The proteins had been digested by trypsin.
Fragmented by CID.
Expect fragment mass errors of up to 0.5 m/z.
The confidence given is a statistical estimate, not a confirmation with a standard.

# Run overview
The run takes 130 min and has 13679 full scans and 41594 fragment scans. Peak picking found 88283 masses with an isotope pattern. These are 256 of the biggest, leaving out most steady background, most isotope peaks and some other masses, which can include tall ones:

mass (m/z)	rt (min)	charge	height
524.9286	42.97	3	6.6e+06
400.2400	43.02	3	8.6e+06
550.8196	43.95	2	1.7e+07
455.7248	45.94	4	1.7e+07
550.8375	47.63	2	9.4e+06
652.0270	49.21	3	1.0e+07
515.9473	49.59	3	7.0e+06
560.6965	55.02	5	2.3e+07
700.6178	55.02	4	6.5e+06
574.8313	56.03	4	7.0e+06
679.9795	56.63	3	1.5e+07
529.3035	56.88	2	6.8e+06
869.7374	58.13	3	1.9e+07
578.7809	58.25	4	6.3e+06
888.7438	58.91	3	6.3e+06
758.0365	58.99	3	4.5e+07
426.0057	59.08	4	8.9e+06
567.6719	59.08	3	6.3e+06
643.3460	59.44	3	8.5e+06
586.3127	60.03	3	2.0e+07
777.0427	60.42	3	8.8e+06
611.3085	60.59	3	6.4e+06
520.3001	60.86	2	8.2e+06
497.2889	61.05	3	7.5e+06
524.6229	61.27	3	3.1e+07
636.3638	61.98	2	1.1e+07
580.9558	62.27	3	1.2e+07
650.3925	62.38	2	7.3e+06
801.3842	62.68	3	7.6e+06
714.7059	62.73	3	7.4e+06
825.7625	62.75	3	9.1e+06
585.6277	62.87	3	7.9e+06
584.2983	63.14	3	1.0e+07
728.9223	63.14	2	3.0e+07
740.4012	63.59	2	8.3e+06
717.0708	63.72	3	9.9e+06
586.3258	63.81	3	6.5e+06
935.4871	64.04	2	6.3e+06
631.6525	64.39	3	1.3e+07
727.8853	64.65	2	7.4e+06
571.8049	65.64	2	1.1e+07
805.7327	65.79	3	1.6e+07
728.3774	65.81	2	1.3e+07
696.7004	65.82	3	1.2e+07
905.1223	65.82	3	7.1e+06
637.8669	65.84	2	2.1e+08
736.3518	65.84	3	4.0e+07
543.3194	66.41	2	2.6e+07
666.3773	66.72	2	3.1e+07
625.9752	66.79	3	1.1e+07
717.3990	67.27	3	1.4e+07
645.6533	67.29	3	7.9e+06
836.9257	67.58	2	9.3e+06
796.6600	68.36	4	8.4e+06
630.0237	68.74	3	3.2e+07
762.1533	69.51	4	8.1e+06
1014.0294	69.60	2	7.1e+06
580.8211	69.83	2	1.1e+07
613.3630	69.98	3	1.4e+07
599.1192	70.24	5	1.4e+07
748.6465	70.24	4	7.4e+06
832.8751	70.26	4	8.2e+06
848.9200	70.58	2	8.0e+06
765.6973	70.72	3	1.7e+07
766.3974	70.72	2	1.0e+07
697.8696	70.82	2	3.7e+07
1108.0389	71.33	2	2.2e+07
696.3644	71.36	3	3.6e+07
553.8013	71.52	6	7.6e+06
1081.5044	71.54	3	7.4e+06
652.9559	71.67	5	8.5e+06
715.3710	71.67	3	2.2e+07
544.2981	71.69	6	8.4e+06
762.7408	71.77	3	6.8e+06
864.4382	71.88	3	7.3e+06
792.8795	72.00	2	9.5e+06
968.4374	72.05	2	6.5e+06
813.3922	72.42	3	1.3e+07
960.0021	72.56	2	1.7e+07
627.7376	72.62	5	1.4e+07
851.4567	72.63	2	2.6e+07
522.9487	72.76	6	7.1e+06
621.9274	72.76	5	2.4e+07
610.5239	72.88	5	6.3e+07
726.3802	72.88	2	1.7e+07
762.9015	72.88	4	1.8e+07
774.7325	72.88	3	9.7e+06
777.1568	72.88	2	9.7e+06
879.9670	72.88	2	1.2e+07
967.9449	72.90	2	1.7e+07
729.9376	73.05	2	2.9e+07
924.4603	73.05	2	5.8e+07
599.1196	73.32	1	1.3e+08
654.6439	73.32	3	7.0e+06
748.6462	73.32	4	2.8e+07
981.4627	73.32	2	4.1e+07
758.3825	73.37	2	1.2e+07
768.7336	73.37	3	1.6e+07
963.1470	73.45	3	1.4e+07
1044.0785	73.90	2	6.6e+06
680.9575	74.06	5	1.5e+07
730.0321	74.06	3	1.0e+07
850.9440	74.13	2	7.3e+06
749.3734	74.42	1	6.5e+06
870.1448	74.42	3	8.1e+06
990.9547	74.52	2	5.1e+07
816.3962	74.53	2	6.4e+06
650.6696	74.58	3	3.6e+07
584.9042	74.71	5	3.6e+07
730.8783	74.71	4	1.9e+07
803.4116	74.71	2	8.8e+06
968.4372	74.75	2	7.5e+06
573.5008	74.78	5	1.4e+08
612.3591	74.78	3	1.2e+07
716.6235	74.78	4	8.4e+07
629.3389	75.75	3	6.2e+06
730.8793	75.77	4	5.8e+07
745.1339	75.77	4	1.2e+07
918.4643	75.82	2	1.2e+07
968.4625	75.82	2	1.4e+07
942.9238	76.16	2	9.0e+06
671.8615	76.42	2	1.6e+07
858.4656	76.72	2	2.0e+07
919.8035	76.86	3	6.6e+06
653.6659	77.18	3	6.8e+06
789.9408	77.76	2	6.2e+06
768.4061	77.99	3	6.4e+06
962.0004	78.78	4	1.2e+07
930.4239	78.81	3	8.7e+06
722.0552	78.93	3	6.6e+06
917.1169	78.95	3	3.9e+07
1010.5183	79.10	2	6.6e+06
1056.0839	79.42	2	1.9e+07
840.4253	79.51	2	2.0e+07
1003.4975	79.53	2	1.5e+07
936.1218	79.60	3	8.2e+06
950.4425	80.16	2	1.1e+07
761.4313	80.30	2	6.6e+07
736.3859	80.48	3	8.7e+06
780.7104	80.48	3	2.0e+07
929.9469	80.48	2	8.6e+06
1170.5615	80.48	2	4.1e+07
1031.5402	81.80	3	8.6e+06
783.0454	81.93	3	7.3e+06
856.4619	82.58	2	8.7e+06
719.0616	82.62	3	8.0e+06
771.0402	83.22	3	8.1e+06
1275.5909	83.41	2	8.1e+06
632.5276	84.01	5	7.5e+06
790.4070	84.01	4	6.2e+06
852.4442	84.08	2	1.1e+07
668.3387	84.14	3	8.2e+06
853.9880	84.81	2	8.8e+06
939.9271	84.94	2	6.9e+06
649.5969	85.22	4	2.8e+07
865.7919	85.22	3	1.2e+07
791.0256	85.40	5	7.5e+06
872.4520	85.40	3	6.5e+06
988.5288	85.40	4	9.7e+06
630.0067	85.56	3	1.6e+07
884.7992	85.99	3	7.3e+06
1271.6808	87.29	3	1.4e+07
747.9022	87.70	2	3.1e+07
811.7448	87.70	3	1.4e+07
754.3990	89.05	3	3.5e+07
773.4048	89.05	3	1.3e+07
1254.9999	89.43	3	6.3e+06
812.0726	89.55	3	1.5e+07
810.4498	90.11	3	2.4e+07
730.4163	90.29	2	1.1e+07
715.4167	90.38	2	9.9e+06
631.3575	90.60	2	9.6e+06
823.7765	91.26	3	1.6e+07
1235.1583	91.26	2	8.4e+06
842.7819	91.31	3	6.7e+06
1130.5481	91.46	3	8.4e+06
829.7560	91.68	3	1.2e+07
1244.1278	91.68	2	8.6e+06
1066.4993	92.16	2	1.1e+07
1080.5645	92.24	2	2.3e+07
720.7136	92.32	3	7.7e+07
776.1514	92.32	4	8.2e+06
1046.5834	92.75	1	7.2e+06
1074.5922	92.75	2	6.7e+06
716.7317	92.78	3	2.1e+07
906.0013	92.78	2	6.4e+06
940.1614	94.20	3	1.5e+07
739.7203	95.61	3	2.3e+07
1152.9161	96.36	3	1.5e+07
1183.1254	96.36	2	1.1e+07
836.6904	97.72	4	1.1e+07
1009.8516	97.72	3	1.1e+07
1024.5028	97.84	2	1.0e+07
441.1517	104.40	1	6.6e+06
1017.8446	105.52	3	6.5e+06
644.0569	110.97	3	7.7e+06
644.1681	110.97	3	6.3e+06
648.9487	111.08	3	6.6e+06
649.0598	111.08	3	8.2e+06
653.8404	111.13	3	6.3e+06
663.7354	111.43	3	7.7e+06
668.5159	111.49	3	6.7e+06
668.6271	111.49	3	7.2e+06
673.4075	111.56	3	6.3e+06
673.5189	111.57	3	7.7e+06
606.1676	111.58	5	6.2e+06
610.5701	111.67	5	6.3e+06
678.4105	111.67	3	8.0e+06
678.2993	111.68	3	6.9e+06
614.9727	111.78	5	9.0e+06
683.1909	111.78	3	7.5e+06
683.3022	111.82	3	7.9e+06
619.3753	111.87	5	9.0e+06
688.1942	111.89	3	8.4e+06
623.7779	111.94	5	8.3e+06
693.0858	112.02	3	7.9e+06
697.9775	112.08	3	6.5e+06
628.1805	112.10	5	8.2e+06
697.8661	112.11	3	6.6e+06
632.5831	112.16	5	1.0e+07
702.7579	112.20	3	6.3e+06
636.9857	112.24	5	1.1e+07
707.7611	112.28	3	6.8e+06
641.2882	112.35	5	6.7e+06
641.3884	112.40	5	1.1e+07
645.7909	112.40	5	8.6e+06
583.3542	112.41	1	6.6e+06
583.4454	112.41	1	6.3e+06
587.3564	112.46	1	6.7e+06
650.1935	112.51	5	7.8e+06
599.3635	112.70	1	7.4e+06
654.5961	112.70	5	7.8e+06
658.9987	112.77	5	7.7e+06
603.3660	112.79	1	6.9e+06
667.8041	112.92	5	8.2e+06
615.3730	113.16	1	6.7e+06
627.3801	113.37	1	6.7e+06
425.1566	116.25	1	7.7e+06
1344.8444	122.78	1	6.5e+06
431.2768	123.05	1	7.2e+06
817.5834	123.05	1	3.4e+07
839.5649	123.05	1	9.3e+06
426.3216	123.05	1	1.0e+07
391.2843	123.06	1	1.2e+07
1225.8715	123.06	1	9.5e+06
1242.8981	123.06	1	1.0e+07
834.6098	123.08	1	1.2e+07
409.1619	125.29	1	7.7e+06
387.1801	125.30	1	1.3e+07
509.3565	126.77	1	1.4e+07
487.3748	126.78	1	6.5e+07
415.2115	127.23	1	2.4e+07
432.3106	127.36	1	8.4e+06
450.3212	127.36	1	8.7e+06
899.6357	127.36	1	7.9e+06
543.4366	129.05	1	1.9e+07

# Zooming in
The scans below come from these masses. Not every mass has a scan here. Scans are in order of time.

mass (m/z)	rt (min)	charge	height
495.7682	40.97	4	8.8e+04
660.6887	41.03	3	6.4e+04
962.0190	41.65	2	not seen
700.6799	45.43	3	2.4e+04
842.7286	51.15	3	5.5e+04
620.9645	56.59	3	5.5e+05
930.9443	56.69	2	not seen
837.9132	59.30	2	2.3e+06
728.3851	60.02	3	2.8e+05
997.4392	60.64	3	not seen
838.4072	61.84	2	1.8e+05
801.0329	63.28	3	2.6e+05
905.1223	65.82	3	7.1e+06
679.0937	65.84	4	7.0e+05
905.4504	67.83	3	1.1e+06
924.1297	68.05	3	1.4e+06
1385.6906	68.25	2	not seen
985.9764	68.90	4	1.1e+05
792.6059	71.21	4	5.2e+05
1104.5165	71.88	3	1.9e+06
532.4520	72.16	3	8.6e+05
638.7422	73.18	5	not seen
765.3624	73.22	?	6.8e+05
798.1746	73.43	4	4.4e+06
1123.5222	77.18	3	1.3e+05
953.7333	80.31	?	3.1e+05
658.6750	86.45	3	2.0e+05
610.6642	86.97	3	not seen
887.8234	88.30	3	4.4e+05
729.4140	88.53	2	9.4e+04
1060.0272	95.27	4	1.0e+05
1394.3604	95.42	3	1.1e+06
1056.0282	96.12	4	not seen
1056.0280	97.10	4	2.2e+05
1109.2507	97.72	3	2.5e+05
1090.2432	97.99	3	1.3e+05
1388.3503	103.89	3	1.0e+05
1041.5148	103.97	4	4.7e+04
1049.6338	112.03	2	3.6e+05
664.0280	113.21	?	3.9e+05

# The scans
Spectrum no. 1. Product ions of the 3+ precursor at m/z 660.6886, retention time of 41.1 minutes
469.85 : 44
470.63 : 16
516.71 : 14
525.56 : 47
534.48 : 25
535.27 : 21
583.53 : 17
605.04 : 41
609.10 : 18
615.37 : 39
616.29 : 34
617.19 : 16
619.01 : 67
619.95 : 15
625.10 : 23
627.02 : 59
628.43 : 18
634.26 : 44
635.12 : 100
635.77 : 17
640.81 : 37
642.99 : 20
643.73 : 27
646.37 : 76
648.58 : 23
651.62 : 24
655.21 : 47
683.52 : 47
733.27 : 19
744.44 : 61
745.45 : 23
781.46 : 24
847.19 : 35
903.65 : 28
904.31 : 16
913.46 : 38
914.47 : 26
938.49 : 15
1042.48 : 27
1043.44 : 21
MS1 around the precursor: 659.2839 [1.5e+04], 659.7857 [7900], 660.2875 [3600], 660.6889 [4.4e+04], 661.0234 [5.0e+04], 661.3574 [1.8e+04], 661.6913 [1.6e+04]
ID: TLREQGVEEH[Carbamidomethyl]ETLLLR
P(correct): 90%
Assignments: 469.85 (y7^2); 534.48 (y8^2); 615.37 (y5); 619.01 (b10^2); 627.02 (y15^3); 628.43 (b5); 648.58 (y10^2); 683.52 (b11^2); 744.44 (y6); 745.45 (y6 iso1); 781.46 (b13-H2O^2); 847.19 (b14^2); 903.65 (b15^2); 913.46 (b8); 914.47 (b8 iso1); 938.49 (y7); 1042.48 (b9); 1043.44 (b9 iso1)

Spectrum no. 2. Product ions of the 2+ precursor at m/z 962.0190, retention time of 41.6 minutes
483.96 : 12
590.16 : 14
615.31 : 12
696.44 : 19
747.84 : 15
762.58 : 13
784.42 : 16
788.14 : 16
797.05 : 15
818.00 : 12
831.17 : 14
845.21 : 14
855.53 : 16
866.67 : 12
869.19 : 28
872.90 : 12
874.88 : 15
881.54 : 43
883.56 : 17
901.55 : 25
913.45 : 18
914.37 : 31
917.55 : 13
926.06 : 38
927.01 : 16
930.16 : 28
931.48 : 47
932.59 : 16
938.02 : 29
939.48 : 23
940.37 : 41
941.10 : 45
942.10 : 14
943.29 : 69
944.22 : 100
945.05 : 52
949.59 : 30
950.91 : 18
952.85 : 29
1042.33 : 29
Relative to scan 1, this peptide measures about 57.02 Da lighter. Shared peaks include that scan's b8, b9 and y5. Shifted by that mass: that scan's y7 to 881.54.
ID: TLREQGVEEHETLLLR
P(correct): 90%
Assignments: 615.31 (y5); 784.42 (b7); 881.54 (y7); 913.45 (b8); 952.85 (parent-H2O^2); 1042.33 (b9)

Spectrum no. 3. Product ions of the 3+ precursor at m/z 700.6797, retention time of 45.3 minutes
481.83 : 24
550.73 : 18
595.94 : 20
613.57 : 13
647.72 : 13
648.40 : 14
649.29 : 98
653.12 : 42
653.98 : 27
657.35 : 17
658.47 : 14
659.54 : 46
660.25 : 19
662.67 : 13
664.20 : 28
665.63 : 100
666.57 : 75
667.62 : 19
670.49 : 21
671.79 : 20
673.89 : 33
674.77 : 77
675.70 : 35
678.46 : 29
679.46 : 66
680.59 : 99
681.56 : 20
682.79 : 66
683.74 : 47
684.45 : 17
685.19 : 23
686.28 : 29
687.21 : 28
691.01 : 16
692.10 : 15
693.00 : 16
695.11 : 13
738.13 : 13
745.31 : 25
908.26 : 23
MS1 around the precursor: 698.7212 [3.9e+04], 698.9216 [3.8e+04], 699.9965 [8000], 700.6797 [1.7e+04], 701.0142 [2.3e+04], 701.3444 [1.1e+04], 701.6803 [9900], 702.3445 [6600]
ID: no confident match

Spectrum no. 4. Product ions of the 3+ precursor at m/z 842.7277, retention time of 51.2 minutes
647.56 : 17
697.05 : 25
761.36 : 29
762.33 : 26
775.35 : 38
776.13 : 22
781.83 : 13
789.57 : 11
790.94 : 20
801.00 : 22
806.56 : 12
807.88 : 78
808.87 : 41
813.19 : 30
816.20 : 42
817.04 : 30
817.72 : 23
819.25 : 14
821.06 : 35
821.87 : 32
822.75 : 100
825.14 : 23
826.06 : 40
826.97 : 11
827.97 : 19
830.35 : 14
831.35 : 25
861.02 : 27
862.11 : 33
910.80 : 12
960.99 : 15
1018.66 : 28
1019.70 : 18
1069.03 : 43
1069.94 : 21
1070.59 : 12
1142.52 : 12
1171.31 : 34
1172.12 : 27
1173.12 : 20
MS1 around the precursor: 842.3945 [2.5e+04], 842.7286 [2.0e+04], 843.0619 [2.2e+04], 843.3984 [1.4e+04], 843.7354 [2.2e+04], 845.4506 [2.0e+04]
ID: ALGFTDTVTVQVRPQC[Carbamidomethyl]EC[Carbamidomethyl]QC[Carbamidomethyl]R selected as M+1
P(correct): 90%
Assignments: 647.56 (y9^2); 697.05 (y10^2); 807.88 (b15^2); 861.02 (y13^2); 910.80 (y14^2); 960.99 (y15^2); 1018.66 (y16^2); 1069.03 (y17^2); 1142.52 (y18^2); 1171.31 (y19^2)

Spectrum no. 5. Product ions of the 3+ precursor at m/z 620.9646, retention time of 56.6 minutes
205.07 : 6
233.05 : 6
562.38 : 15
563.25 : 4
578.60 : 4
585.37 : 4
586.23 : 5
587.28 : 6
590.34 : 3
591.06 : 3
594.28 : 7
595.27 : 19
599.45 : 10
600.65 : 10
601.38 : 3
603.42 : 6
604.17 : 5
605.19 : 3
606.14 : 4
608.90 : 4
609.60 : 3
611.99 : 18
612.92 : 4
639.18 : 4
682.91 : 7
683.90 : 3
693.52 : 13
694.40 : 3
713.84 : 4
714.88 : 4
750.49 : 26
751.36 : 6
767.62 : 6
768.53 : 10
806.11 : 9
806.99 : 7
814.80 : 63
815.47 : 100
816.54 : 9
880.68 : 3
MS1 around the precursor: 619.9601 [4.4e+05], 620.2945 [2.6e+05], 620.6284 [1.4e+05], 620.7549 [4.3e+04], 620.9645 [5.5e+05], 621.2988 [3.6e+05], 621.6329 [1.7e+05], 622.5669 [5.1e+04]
ID: TMENYVSQFSEIKER
P(correct): 90%
Assignments: 205.07 (a2); 233.05 (b2); 562.38 (y9^2); 594.28 (b10^2); 611.99 (y10^2); 639.18 (b5); 693.52 (y11^2); 750.49 (y12^2); 806.11 (y13-H2O^2); 814.80 (y13^2); 880.68 (y14^2)

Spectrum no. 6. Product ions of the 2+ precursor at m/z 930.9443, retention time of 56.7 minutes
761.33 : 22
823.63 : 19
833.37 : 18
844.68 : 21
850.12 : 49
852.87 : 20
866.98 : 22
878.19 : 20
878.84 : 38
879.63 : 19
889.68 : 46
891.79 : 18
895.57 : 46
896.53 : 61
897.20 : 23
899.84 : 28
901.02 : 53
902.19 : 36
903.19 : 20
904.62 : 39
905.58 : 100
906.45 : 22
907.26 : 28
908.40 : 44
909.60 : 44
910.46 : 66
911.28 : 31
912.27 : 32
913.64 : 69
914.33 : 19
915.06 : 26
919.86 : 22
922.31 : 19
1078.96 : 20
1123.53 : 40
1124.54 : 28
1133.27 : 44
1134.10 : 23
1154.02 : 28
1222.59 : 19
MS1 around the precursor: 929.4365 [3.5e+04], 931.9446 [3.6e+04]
ID: TMENYVSQFSEIKER
P(correct): 90%
Assignments: 761.33 (y6); 908.40 (y7); 1123.53 (y9); 1124.54 (y9 iso1); 1222.59 (y10)

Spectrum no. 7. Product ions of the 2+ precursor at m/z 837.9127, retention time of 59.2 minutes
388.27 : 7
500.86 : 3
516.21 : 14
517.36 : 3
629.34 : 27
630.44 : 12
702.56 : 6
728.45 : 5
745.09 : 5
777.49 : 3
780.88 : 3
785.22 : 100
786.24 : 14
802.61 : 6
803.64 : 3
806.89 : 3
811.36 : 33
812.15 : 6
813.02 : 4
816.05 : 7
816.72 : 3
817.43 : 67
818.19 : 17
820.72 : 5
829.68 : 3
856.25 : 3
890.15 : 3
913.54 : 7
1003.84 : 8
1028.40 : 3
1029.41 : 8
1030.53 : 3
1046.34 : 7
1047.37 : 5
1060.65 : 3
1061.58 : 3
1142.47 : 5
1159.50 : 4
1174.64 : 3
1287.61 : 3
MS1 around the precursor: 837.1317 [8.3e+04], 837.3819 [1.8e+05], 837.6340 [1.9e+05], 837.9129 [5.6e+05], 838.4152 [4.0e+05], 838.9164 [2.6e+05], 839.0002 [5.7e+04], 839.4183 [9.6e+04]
ID: GDVNDNFQGVLQNVR
P(correct): 99%
Assignments: 388.27 (y3); 516.21 (y4); 517.36 (y4 iso1); 629.34 (y5); 630.44 (y5 iso1); 702.56 (y12^2); 728.45 (y6); 785.22 (y7); 786.24 (y7 iso1); 913.54 (y8); 1028.40 (b10-H2O); 1029.41 (b10-NH3); 1030.53 (b10-NH3 iso1); 1046.34 (b10); 1047.37 (b10 iso1); 1060.65 (y9); 1142.47 (b11-NH3); 1159.50 (b11); 1174.64 (y10); 1287.61 (b12)

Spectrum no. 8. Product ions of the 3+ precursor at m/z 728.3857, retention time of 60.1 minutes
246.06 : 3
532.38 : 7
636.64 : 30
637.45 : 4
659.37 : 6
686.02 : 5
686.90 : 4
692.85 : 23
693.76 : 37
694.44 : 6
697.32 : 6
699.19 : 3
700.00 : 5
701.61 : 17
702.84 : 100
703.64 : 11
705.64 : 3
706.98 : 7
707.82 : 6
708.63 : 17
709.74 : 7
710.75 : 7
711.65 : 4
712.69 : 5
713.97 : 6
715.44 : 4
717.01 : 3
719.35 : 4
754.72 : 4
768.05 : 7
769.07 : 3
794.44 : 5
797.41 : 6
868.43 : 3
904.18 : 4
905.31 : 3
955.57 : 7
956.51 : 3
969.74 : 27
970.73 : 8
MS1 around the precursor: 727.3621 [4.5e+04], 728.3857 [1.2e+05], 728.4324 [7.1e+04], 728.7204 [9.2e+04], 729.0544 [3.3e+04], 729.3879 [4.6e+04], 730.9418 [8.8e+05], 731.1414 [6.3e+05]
ID: [Carbamidomethyl]-GPVREGDVLTLLESEREAR
P(correct): 35%
Assignments: 246.06 (y2); 708.63 (y12^2); 794.44 (y14^2); 969.74 (b17^2)

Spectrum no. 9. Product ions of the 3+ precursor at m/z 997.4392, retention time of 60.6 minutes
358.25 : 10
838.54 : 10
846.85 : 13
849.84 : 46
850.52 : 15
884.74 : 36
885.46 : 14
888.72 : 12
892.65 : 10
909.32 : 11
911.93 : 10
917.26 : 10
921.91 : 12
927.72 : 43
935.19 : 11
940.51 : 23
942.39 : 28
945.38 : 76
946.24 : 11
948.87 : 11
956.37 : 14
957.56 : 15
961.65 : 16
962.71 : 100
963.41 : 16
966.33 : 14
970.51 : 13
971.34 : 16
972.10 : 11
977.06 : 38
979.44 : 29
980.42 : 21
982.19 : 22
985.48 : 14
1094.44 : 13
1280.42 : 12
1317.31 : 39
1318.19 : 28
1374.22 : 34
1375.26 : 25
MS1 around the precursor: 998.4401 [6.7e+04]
ID: none found

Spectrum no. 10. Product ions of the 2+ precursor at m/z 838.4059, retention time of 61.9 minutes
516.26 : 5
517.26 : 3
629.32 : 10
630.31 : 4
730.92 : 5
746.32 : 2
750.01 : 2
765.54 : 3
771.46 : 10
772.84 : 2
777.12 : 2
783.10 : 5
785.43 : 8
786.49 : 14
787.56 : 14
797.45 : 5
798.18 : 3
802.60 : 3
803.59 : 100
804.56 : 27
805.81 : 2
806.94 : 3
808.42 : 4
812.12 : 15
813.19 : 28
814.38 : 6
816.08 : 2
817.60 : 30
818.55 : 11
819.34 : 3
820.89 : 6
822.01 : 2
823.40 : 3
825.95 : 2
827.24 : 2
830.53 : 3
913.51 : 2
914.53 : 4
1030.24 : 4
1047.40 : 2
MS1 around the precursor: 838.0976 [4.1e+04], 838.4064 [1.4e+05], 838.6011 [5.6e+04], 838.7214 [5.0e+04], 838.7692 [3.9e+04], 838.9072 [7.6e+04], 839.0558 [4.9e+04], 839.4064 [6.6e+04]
ID: GDVN[Deamidated]DNFQGVLQNVR
P(correct): 40%
Could also be: GDVNDN[Deamidated]FQGVLQNVR, probability 25%
Too few site-determining ions to place the modification firmly.
Assignments for the first candidate: 516.26 (y4); 629.32 (y5); 630.31 (y5 iso1); 746.32 (b7-NH3); 785.43 (y7); 913.51 (y8); 1047.40 (b10)

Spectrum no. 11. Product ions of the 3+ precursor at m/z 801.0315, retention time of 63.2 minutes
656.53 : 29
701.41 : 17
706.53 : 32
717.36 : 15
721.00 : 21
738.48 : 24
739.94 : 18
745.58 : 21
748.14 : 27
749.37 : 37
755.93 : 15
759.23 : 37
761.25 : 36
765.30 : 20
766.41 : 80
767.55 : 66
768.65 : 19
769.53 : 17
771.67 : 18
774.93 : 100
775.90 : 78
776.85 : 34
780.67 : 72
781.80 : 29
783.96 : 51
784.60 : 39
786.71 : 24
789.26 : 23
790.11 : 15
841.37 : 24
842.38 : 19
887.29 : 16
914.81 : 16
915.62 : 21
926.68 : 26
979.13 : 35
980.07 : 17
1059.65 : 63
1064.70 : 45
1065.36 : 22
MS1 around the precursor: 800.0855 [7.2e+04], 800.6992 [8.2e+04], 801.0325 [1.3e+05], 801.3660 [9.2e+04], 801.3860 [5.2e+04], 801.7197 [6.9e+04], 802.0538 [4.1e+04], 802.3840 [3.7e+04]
ID: unknown

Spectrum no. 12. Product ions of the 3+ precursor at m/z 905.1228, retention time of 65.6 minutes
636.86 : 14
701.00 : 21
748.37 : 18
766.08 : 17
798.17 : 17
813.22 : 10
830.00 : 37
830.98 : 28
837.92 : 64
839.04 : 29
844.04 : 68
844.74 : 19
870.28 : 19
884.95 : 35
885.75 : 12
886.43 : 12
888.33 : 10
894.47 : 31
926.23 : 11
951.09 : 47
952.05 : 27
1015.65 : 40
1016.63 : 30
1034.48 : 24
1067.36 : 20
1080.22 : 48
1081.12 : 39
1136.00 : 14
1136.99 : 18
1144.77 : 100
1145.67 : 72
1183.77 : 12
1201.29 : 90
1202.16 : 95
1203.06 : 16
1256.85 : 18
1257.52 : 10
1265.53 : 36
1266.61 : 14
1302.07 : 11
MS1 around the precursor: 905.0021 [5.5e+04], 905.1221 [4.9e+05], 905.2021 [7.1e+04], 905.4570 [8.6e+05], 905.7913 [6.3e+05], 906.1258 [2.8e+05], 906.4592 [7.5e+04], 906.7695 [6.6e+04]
ID: IAQLEEELEEEQGNTELINDRLK
P(correct): 90%
Assignments: 636.86 (y11^2); 701.00 (y12^2); 798.17 (b14-H2O^2); 813.22 (b7); 830.00 (y14^2); 844.04 (y21^3); 894.47 (y15^2); 951.09 (y16^2); 1015.65 (y17^2); 1080.22 (y18^2); 1144.77 (y19^2); 1201.29 (y20^2); 1265.53 (y21^2)

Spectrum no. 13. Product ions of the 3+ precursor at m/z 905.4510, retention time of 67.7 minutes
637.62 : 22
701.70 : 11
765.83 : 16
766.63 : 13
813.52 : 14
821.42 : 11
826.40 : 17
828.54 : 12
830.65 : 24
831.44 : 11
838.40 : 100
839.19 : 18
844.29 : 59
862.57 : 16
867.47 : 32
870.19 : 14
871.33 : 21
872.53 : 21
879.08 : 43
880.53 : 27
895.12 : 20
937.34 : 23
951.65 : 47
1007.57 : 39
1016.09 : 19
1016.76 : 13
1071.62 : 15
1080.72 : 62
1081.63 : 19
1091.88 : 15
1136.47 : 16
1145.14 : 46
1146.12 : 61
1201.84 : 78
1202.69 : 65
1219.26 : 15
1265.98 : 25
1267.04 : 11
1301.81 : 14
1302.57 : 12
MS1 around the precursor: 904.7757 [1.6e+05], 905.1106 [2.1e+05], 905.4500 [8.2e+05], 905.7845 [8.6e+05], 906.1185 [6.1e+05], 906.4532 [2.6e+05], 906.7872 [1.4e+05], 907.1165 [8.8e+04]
Compared with scan 12, the neutral mass is about 0.98 Da heavier. Recurring here: that scan's b7, y17^2, y18^2, y19^2, y21^2 and y21^3.
ID: IAQLEEELEEEQGNTELIN[Deamidated]DRLK
P(correct): 55%
Could also be: IAQLEEELEEEQGN[Deamidated]TELINDRLK, probability 25%; IAQLEEELEEEQ[Deamidated]GNTELINDRLK, probability 5%
Too few site-determining ions to place the modification firmly.
Assignments for the first candidate: 637.62 (y11^2); 701.70 (y12^2); 765.83 (y13^2); 813.52 (b7); 830.65 (y14^2); 844.29 (y21^3); 895.12 (y15^2); 951.65 (y16^2); 1016.09 (y17^2); 1071.62 (y18-H2O^2); 1080.72 (y18^2); 1145.14 (y19^2); 1201.84 (y20^2); 1219.26 (b21-H2O^2); 1265.98 (y21^2)

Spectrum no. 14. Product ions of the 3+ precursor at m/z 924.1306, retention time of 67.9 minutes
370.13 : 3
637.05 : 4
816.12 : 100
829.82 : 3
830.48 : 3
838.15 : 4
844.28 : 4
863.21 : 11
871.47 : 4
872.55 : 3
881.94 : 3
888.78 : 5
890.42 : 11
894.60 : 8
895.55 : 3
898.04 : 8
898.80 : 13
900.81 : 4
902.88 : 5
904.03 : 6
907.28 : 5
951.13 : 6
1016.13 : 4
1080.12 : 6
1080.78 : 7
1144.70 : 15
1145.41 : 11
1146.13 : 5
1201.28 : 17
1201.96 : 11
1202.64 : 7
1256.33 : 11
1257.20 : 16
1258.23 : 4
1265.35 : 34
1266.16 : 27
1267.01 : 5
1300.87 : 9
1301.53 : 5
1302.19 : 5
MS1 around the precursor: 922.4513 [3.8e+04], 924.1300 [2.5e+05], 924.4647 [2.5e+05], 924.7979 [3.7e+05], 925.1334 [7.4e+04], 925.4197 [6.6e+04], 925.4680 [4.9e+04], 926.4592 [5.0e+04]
Against scan 12, this peptide measures about 57.02 Da heavier. The peaks in common include scan 12's y11^2, y14^2, y15^2, y16^2, y18^2, y19^2, y20^2 and y21^2.
ID: [Carbamidomethyl]-IAQLEEELEEEQGNTELINDRLK
P(correct): 80%
Assignments: 370.13 (b3); 637.05 (y11^2); 829.82 (y14^2); 871.47 (y7); 894.60 (y15^2); 951.13 (y16^2); 1080.12 (y18^2); 1144.70 (y19^2); 1201.28 (y20^2); 1256.33 (b21^2 or y21-H2O^2); 1265.35 (y21^2); 1300.87 (y22^2)

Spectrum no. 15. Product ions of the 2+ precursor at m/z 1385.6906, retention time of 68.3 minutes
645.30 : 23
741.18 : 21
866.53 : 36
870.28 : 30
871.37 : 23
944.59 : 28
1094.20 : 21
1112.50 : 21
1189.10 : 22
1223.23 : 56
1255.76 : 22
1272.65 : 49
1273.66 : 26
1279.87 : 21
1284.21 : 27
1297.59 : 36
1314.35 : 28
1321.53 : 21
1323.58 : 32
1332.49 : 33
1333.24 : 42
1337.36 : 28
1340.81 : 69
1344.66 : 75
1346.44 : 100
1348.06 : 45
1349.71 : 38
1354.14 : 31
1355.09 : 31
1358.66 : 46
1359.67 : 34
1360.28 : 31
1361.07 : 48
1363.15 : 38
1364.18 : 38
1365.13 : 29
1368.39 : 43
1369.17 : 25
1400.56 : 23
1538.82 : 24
ID: [Carbamidomethyl]-IAQLEEELEEEQGNTELINDRLK
P(correct): 30%
Assignments: 645.30 (y5); 741.18 (b6); 870.28 (b7); 1112.50 (b9); 1255.76 (y11-NH3); 1272.65 (y11); 1273.66 (y11 iso1); 1400.56 (y12); 1538.82 (b13-NH3)

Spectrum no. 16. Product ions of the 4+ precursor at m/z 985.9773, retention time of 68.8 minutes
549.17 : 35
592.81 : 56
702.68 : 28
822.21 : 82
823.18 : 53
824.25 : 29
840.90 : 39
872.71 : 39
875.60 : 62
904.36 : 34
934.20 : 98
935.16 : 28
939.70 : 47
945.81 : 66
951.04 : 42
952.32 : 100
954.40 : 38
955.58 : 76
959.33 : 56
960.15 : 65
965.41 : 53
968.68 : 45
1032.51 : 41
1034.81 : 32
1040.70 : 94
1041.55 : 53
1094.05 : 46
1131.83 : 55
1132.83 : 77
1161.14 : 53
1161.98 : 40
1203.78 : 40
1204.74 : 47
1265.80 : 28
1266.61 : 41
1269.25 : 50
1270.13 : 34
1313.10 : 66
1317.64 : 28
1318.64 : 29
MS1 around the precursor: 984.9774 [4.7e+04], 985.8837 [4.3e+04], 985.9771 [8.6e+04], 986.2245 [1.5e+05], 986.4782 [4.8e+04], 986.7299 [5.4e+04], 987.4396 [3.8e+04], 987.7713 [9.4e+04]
ID: EELAVHGLLESSSEKAPVSVAC[Carbamidomethyl]GGESPLDGIC[Carbamidomethyl]LSEADK
P(correct): 90%
Assignments: 549.17 (y5); 702.68 (y13^2); 822.21 (y7); 823.18 (y7 iso1); 875.60 (b26^3); 945.81 (b28^3); 951.04 (y28^3); 1040.70 (b31^3); 1094.05 (b32^3); 1131.83 (b33^3); 1203.78 (b35^3); 1204.74 (b24^2); 1265.80 (b12 or b37^3); 1269.25 (b25^2); 1313.10 (b26^2); 1317.64 (y12); 1318.64 (y12 iso1)

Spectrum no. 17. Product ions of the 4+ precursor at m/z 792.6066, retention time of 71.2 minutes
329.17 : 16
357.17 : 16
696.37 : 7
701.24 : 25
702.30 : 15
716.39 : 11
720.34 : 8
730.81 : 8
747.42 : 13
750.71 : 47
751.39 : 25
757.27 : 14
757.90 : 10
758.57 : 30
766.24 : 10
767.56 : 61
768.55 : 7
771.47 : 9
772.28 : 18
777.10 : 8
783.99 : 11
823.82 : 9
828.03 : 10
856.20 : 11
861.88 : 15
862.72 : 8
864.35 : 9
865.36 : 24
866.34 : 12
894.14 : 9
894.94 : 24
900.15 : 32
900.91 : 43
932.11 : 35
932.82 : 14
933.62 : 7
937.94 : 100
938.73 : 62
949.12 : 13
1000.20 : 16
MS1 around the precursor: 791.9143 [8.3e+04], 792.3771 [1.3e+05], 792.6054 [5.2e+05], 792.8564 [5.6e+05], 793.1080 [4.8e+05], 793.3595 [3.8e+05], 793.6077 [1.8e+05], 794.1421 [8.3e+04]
ID: no confident match

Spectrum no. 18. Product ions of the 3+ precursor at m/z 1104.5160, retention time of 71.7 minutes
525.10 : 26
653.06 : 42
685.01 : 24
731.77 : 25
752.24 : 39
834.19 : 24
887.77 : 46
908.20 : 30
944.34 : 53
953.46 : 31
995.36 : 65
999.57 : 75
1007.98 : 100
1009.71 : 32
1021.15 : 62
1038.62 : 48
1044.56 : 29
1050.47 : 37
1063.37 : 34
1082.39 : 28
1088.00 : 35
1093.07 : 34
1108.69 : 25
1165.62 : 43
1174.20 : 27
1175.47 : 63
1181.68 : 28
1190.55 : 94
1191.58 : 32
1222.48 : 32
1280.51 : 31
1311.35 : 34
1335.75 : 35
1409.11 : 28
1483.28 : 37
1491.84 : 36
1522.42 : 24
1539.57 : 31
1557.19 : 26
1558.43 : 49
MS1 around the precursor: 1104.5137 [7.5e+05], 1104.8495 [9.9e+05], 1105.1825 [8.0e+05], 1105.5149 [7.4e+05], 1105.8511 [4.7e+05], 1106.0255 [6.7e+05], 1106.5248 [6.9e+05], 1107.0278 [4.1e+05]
ID: EAESC[Carbamidomethyl]DC[Carbamidomethyl]LQGFQLTHSLGGGTGSGMGTLLISK
P(correct): 75%
Could also be: EAESC[Carbamidomethyl]DC[Carbamidomethyl]LQGFQLTHSLGGGTGSGMGTLLLSK, probability 15%
These differ only by I and L, which have the same mass.
Assignments for the first candidate: 834.19 (b7-H2O); 887.77 (y19^2); 944.34 (y20^2); 1007.98 (y21^2); 1063.37 (y11); 1093.07 (b9); 1174.20 (y24^2); 1335.75 (y15); 1483.28 (b29^2); 1491.84 (y29^2); 1539.57 (b30^2)

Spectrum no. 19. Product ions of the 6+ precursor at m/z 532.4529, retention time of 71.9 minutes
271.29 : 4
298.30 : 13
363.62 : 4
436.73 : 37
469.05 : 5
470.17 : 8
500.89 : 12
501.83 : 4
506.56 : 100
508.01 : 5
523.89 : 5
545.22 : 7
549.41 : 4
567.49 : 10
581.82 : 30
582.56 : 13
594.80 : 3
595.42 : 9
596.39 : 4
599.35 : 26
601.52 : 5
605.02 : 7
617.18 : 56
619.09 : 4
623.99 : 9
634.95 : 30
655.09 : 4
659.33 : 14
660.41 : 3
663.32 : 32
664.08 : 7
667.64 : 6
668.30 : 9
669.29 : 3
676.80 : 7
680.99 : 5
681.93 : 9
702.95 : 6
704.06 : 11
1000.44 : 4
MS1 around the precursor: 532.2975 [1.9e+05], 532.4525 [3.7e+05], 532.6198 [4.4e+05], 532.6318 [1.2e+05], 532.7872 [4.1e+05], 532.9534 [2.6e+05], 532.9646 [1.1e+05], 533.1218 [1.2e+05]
ID: VADALANAAGHLDDLPGALSALSDLHAH[Carbamidomethyl]KLR
P(correct): 25%
Could also be: VADALANAAGHLDDLPGALSALSDLH[Carbamidomethyl]AHKLR, probability 5%; VADALANAAGHLDDLPGALSALSDLHAHK[Carbamidomethyl]LR, probability 5%
Too few site-determining ions to place the modification firmly.
Assignments for the first candidate: 470.17 (b5); 523.89 (y8^2); 549.41 (y15^3); 567.49 (y9^2); 581.82 (y16^3); 623.99 (y10^2); 659.33 (y11^2); 663.32 (y5-H2O); 668.30 (b14^2); 702.95 (y12^2)

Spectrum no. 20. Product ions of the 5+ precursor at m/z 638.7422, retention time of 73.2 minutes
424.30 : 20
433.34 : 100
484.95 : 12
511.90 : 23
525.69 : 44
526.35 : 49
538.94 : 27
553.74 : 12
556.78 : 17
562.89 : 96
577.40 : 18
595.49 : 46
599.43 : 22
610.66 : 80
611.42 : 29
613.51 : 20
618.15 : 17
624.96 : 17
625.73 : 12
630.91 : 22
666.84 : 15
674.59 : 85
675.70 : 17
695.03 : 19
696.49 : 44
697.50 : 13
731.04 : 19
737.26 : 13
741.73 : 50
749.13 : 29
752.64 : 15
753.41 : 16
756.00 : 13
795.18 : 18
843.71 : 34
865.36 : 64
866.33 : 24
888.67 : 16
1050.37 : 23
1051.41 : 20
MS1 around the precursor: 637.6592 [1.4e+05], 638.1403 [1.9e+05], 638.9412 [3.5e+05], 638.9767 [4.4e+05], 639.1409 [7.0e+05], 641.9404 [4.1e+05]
ID: no reliable match

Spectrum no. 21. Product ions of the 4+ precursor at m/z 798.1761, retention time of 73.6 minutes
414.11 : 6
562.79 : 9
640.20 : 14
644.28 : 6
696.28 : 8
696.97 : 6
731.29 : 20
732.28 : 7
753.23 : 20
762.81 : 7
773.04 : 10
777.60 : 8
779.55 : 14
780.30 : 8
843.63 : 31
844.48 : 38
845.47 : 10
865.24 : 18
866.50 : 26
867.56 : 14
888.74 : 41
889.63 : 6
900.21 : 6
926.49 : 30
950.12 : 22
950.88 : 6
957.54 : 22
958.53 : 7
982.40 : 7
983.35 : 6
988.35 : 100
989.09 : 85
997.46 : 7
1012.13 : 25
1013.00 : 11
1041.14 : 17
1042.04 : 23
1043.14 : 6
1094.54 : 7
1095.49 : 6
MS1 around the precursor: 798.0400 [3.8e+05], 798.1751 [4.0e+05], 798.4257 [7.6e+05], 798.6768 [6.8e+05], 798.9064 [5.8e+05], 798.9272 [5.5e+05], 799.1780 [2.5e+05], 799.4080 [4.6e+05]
ID: [Carbamidomethyl]-VADALANAAGHLDDLPGALSALSDLHAHKLR
P(correct): 10%
Could also be: VADALANAAGH[Carbamidomethyl]LDDLPGALSALSDLHAHKLR, probability 10%; VAD[Carbamidomethyl]ALANAAGHLDDLPGALSALSDLHAHKLR, probability 5%
Too few site-determining ions to place the modification firmly.
Assignments for the first candidate: 414.11 (b4); 562.79 (y16^3); 696.28 (b14^2); 731.29 (y13^2); 753.23 (b15^2); 779.55 (y22^3); 843.63 (y16^2); 865.24 (b18^2 or y25^3); 888.74 (y26^3); 900.21 (y17^2); 926.49 (y27^3); 950.12 (y28^3); 957.54 (y18^2); 988.35 (y29^3); 1012.13 (y30^3)

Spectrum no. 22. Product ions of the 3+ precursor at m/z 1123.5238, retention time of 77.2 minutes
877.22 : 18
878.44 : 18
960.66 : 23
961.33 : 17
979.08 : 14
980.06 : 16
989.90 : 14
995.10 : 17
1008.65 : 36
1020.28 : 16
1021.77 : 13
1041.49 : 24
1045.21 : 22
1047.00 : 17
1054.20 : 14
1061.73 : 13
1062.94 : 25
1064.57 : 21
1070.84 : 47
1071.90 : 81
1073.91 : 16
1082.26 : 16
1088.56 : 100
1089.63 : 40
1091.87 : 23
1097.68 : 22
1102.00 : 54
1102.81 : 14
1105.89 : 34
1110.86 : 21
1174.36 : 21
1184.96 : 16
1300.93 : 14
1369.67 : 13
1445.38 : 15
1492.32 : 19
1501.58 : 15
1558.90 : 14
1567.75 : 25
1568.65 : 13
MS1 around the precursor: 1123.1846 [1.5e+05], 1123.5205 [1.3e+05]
ID: [Carbamidomethyl]-EAESC[Carbamidomethyl]DC[Carbamidomethyl]LQGFQLTHSLGGGTGSGMGTLLISK
P(correct): 30%
Assignments: 961.33 (b16^2); 995.10 (y29^3); 1061.73 (y31^3); 1174.36 (y24^2)

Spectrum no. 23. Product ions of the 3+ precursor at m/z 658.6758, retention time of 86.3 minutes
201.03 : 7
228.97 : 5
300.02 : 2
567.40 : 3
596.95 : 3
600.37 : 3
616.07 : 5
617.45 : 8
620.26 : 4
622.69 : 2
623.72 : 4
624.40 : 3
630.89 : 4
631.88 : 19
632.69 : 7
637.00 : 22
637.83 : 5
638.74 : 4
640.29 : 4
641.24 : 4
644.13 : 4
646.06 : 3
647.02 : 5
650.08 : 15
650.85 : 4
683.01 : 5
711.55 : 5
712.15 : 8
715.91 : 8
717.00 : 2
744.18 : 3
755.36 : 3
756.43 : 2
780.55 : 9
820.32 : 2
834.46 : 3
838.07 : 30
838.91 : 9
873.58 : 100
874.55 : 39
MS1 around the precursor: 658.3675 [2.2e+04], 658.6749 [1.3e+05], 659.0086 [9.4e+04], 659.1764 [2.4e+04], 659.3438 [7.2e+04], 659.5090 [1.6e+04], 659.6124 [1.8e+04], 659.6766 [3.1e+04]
ID: DLADELALVDVM[Carbamidomethyl]EDKLK
P(correct): 35%
Could also be: DLADELALVDVMED[Carbamidomethyl]KLK, probability 10%; DLADELALVDVME[Carbamidomethyl]DKLK, probability 10%; DLADELALVDVMEDK[Carbamidomethyl]LK, probability 5%
Too few site-determining ions to place the modification firmly.
Assignments for the first candidate: 201.03 (a2); 228.97 (b2); 300.02 (b3); 567.40 (y9^2); 623.72 (y10^2); 715.91 (y12^2); 780.55 (y13^2); 820.32 (y6); 838.07 (y14^2); 873.58 (y15^2)

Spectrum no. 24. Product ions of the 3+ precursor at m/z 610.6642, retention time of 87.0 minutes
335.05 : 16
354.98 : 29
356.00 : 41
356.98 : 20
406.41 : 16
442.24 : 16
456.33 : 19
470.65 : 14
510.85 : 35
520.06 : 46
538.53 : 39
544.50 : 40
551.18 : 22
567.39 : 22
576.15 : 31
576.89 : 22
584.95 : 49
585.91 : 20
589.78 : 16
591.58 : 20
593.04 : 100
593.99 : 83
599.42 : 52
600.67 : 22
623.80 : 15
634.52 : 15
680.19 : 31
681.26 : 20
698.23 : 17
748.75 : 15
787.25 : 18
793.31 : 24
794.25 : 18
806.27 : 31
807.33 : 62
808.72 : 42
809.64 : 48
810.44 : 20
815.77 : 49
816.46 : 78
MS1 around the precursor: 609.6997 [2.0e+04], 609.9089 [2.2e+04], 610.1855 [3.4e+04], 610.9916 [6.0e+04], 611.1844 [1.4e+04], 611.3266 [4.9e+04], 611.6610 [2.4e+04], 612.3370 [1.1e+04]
ID: unidentified

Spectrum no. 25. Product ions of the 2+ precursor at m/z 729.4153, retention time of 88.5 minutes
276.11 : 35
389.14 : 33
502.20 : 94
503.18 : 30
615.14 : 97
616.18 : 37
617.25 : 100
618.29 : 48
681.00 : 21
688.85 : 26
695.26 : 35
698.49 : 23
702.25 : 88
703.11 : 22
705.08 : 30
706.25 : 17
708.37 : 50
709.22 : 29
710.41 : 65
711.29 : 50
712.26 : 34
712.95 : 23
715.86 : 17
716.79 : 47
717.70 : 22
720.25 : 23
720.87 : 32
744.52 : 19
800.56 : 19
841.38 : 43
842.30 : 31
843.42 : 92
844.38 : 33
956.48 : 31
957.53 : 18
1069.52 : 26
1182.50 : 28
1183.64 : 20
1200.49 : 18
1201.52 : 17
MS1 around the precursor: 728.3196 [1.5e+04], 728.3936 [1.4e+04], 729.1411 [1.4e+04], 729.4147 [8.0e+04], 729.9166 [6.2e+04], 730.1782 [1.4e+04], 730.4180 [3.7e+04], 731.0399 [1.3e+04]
ID: [Carbamidomethyl]-LSDEILIDILTR
P(correct): 60%
Assignments: 276.11 (y2); 389.14 (y3); 502.20 (y4); 503.18 (y4 iso1); 615.14 (b5); 616.18 (b5 iso1); 617.25 (y5); 618.29 (y5 iso1); 720.25 (parent-H2O^2); 841.38 (b7); 843.42 (y7); 844.38 (y7 iso1); 956.48 (y8); 957.53 (y8 iso1); 1069.52 (b9); 1182.50 (b10); 1183.64 (b10 iso1); 1200.49 (y10); 1201.52 (y10 iso1)

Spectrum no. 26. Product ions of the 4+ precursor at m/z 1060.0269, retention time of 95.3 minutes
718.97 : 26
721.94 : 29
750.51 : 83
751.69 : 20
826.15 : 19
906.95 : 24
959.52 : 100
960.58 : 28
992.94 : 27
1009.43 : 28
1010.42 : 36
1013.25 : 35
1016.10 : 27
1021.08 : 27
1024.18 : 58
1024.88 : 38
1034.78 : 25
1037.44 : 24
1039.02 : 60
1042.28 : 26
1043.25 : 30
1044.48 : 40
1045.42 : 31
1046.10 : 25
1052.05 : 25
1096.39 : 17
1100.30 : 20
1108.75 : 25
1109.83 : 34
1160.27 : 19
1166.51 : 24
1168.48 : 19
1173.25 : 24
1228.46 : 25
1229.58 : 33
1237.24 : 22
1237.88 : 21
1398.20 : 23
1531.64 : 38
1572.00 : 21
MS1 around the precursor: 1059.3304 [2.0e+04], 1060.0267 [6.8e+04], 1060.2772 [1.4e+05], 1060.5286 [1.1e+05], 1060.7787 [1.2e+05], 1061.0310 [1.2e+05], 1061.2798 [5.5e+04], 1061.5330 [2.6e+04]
ID: QNLLQAAGNVGQASGELLQQIGESDTDPH[Carbamidomethyl]FQDVLM[Oxidation]QLAK
P(correct): 15%
Could also be: QNLLQAAGNVGQASGELLQQIGESD[Carbamidomethyl]TDPHFQDVLM[Oxidation]QLAK, probability 5%; QNLLQAAGNVGQASGELLQQIGESDTD[Carbamidomethyl]PHFQDVLM[Oxidation]QLAK, probability 5%; QNLLQAAGNVGQASGELLQQIGESDTDPHFQD[Carbamidomethyl]VLM[Oxidation]QLAK, probability 5%
Too few site-determining ions to place the modification firmly.
Assignments for the first candidate: 750.51 (y12^2); 959.52 (y16^2); 1009.43 (b10); 1024.18 (y17^2); 1096.39 (b22^2); 1173.25 (y20^2); 1237.24 (y21^2)

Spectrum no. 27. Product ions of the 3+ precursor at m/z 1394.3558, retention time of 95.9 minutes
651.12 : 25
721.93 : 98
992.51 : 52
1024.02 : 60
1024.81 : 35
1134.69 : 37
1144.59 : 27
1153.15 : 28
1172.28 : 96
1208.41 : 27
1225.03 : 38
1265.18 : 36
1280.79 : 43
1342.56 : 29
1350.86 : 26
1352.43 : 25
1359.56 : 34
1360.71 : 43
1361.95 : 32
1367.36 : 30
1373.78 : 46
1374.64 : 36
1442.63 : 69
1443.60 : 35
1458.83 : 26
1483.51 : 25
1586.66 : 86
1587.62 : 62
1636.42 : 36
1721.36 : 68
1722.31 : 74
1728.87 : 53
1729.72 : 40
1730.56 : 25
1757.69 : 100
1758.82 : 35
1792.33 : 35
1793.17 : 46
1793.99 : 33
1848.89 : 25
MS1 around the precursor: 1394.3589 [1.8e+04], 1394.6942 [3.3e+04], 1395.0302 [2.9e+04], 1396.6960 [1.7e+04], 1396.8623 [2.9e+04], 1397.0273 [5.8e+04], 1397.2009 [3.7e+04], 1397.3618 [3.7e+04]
ID: QNLLQAAGNVGQASGELLQ[Deamidated]QIGESDTDPHFQDVLM[Oxidation]QLAK
P(correct): 25%
Could also be: QNLLQAAGNVGQ[Deamidated]ASGELLQQIGESDTDPHFQDVLM[Oxidation]QLAK, probability 20%; QN[Deamidated]LLQAAGNVGQASGELLQQIGESDTDPHFQDVLM[Oxidation]QLAK, probability 10%; QNLLQAAGNVGQASGELLQQ[Deamidated]IGESDTDPHFQDVLM[Oxidation]QLAK, probability 5%
Too few site-determining ions to place the modification firmly.
Assignments for the first candidate: 721.93 (y12^2); 1024.02 (y18^2); 1144.59 (y20^2); 1172.28 (y33^3); 1208.41 (y10); 1442.63 (y12); 1443.60 (y12 iso1); 1458.83 (y26^2); 1586.66 (y29^2); 1636.42 (y30^2); 1757.69 (y33^2); 1793.17 (y34^2)

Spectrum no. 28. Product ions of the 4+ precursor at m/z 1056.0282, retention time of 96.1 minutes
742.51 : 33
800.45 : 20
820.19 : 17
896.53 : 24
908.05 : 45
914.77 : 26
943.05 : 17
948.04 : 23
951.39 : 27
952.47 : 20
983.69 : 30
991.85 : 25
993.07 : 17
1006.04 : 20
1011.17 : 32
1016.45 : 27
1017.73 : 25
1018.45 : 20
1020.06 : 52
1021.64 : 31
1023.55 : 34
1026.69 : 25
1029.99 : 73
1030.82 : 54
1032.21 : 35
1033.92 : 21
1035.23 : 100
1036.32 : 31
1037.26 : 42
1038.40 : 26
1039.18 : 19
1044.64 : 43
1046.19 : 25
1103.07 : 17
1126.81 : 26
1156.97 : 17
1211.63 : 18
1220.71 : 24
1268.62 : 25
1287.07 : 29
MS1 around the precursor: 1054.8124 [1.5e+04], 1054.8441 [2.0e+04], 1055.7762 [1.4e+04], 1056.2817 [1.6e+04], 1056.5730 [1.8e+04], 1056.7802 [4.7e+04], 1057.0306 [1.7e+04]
ID: QNLLQAAGNVGQASGELLQQIGESDTDPH[Carbamidomethyl]FQDVLMQLAK
P(correct): 15%
Could also be: QNLLQAAGNVGQASGELLQQIGESDTDPHFQDVLM[Carbamidomethyl]QLAK, probability 10%; QNLLQAAGNVGQASGELLQQIGESDTDPHFQD[Carbamidomethyl]VLMQLAK, probability 5%
Too few site-determining ions to place the modification firmly.
Assignments for the first candidate: 742.51 (y12^2); 908.05 (y15^2); 1011.17 (b20^2); 1044.64 (y18^2)

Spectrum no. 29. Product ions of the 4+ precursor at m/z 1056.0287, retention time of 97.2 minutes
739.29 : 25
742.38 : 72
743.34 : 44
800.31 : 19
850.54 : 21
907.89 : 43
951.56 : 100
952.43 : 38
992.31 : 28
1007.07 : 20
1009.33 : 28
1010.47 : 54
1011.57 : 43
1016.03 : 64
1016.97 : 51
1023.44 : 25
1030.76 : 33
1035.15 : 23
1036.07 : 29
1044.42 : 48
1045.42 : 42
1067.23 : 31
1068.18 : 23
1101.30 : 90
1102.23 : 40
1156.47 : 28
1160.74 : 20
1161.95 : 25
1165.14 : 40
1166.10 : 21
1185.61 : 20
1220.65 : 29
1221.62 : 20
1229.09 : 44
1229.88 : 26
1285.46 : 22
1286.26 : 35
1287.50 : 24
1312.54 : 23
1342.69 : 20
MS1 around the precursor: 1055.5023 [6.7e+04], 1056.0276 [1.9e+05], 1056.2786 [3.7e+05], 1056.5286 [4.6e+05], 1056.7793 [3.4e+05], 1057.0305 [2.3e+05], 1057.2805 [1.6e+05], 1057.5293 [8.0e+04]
ID: QNLLQAAGNVGQASGELLQQIGESDTDPH[Carbamidomethyl]FQDVLMQLAK
P(correct): 15%
Could also be: QNLLQAAGNVGQASGELLQQIGESDTDPHFQDVLM[Carbamidomethyl]QLAK, probability 10%; QNLLQAAGNVGQASGELLQQIGESDTDPHFQD[Carbamidomethyl]VLMQLAK, probability 5%
Too few site-determining ions to place the modification firmly.
Assignments for the first candidate: 739.29 (b7); 742.38 (y12^2); 850.54 (y14^2); 907.89 (y15^2); 1016.03 (y17^2); 1101.30 (y19^2); 1160.74 (b23^2); 1161.95 (y32^3); 1165.14 (y20^2); 1185.61 (y33^3); 1229.09 (y21^2); 1285.46 (y22^2); 1312.54 (b26^2)

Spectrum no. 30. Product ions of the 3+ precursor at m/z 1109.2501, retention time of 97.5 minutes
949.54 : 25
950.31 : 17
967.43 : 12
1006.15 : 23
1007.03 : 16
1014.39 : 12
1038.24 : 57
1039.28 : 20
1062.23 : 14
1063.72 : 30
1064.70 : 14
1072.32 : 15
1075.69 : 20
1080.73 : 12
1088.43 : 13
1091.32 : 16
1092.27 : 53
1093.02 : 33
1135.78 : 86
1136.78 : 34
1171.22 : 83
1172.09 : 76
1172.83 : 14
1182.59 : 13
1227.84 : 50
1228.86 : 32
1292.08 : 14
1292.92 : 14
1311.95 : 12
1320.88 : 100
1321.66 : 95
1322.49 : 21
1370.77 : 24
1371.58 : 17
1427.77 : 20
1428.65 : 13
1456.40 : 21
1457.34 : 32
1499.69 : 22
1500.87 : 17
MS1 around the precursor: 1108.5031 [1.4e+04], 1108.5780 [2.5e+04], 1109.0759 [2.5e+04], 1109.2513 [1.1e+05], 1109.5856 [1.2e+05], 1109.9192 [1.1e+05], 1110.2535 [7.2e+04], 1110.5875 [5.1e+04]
ID: LTLSGDVGELASGDLGLDDLDAALNNLE[Carbamidomethyl]VKLK
P(correct): 10%
Could also be: LTLSGDVGELASGDLGLDDLD[Carbamidomethyl]AALNNLEVKLK, probability 5%; LTLSGDVGELASGDLGLD[Carbamidomethyl]DLDAALNNLEVKLK, probability 5%; LTLSGDVGELASGDLGLDD[Carbamidomethyl]LDAALNNLEVKLK, probability 5%
Too few site-determining ions to place the modification firmly.
Assignments for the first candidate: 949.54 (y17^2); 967.43 (b10-H2O); 1006.15 (y18^2); 1038.24 (y30^3); 1063.72 (y19^2); 1092.27 (y20^2); 1135.78 (y21^2); 1171.22 (y22^2); 1182.59 (b13-H2O); 1227.84 (y23^2); 1292.08 (y24^2); 1320.88 (y25^2); 1427.77 (y27^2); 1456.40 (y28^2); 1499.69 (y29^2)

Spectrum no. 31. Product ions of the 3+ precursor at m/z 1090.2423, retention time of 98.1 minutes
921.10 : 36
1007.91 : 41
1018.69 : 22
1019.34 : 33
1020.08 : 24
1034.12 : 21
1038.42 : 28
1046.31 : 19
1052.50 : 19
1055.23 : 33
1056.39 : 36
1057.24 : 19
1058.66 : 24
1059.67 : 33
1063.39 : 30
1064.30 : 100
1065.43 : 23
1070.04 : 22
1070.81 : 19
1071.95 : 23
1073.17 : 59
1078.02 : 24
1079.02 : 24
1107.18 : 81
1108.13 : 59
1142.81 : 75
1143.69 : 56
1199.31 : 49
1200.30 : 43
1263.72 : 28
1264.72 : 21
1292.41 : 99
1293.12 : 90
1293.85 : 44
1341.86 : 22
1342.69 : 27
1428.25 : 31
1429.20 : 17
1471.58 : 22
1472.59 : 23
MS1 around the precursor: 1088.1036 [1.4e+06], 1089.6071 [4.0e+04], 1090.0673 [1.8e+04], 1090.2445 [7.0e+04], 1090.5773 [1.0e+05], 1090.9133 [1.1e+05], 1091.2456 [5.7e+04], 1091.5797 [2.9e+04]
ID: LTLSGDVGELASGDLGLDDLDAALNNLEVKLK
P(correct): 90%
Assignments: 921.10 (y17^2); 1020.08 (b21-H2O^2); 1038.42 (b11-H2O); 1052.50 (y9-H2O or y31^3); 1056.39 (b11); 1057.24 (b11 iso1); 1063.39 (y20^2); 1064.30 (b22^2); 1107.18 (y21^2); 1142.81 (y22^2); 1199.31 (y23^2); 1263.72 (y24^2); 1292.41 (y25^2); 1341.86 (y26^2); 1471.58 (y29^2)

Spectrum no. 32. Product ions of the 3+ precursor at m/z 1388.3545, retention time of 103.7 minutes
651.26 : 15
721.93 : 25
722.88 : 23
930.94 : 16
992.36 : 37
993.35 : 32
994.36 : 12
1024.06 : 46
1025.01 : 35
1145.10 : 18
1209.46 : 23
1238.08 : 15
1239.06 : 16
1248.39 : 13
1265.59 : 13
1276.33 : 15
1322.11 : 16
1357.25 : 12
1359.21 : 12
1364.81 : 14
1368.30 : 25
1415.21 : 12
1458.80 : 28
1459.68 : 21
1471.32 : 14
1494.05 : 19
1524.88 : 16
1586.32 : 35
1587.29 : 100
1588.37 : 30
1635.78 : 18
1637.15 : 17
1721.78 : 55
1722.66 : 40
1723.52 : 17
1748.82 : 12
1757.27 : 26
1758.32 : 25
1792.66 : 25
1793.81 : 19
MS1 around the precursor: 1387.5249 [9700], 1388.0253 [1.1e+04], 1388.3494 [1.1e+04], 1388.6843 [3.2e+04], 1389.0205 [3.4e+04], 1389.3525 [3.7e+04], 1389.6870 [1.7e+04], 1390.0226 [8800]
ID: [Gln->pyro-Glu]-QNLLQAAGNVGQASGELLQQIGESDTDPHFQDVLM[Oxidation]QLAK
P(correct): 90%
Assignments: 651.26 (b6); 721.93 (y12^2); 930.94 (y16^2); 992.36 (b10); 1024.06 (y18^2); 1238.08 (y35^3); 1248.39 (b13); 1265.59 (y22^2); 1322.11 (y23^2); 1494.05 (y27^2); 1586.32 (y29^2); 1635.78 (y30^2); 1721.78 (y32^2); 1757.27 (y33^2); 1792.66 (y34^2)

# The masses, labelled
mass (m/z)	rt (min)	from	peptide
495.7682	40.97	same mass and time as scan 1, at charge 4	TLREQGVEEH[Carbamidomethyl]ETLLLR
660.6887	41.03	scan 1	TLREQGVEEH[Carbamidomethyl]ETLLLR
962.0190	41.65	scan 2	TLREQGVEEHETLLLR
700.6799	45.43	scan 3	unassigned
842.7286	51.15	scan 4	ALGFTDTVTVQVRPQC[Carbamidomethyl]EC[Carbamidomethyl]QC[Carbamidomethyl]R selected as M+1
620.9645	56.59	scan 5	TMENYVSQFSEIKER
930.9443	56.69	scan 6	TMENYVSQFSEIKER
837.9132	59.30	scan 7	GDVNDNFQGVLQNVR
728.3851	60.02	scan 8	[Carbamidomethyl]-GPVREGDVLTLLESEREAR (only a guess)
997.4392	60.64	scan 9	unassigned
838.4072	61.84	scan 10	GDVN[Deamidated]DNFQGVLQNVR (only a guess)
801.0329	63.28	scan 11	unassigned
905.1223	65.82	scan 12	IAQLEEELEEEQGNTELINDRLK
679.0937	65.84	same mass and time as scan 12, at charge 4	IAQLEEELEEEQGNTELINDRLK
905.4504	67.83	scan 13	IAQLEEELEEEQGNTELIN[Deamidated]DRLK (site uncertain)
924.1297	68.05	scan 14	[Carbamidomethyl]-IAQLEEELEEEQGNTELINDRLK (uncertain)
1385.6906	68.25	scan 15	[Carbamidomethyl]-IAQLEEELEEEQGNTELINDRLK (only a guess)
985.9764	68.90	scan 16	EELAVHGLLESSSEKAPVSVAC[Carbamidomethyl]GGESPLDGIC[Carbamidomethyl]LSEADK
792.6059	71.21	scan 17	unassigned
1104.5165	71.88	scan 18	EAESC[Carbamidomethyl]DC[Carbamidomethyl]LQGFQLTHSLGGGTGSGMGTLLISK (I or L uncertain)
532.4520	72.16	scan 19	VADALANAAGHLDDLPGALSALSDLHAH[Carbamidomethyl]KLR (only a guess)
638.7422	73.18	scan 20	unassigned
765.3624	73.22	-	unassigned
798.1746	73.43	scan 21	[Carbamidomethyl]-VADALANAAGHLDDLPGALSALSDLHAHKLR (only a guess)
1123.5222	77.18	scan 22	[Carbamidomethyl]-EAESC[Carbamidomethyl]DC[Carbamidomethyl]LQGFQLTHSLGGGTGSGMGTLLISK (only a guess)
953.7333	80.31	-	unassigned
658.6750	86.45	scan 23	DLADELALVDVM[Carbamidomethyl]EDKLK (only a guess)
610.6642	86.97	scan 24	unassigned
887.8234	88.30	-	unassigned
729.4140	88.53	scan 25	[Carbamidomethyl]-LSDEILIDILTR (uncertain)
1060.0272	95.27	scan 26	QNLLQAAGNVGQASGELLQQIGESDTDPH[Carbamidomethyl]FQDVLM[Oxidation]QLAK (only a guess)
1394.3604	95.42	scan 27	QNLLQAAGNVGQASGELLQ[Deamidated]QIGESDTDPHFQDVLM[Oxidation]QLAK (only a guess)
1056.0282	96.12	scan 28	QNLLQAAGNVGQASGELLQQIGESDTDPH[Carbamidomethyl]FQDVLMQLAK (only a guess)
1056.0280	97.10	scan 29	QNLLQAAGNVGQASGELLQQIGESDTDPH[Carbamidomethyl]FQDVLMQLAK (only a guess)
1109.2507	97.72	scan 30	LTLSGDVGELASGDLGLDDLDAALNNLE[Carbamidomethyl]VKLK (only a guess)
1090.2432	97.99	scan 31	LTLSGDVGELASGDLGLDDLDAALNNLEVKLK
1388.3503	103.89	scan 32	[Gln->pyro-Glu]-QNLLQAAGNVGQASGELLQQIGESDTDPHFQDVLM[Oxidation]QLAK
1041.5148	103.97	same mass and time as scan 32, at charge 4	[Gln->pyro-Glu]-QNLLQAAGNVGQASGELLQQIGESDTDPHFQDVLM[Oxidation]QLAK
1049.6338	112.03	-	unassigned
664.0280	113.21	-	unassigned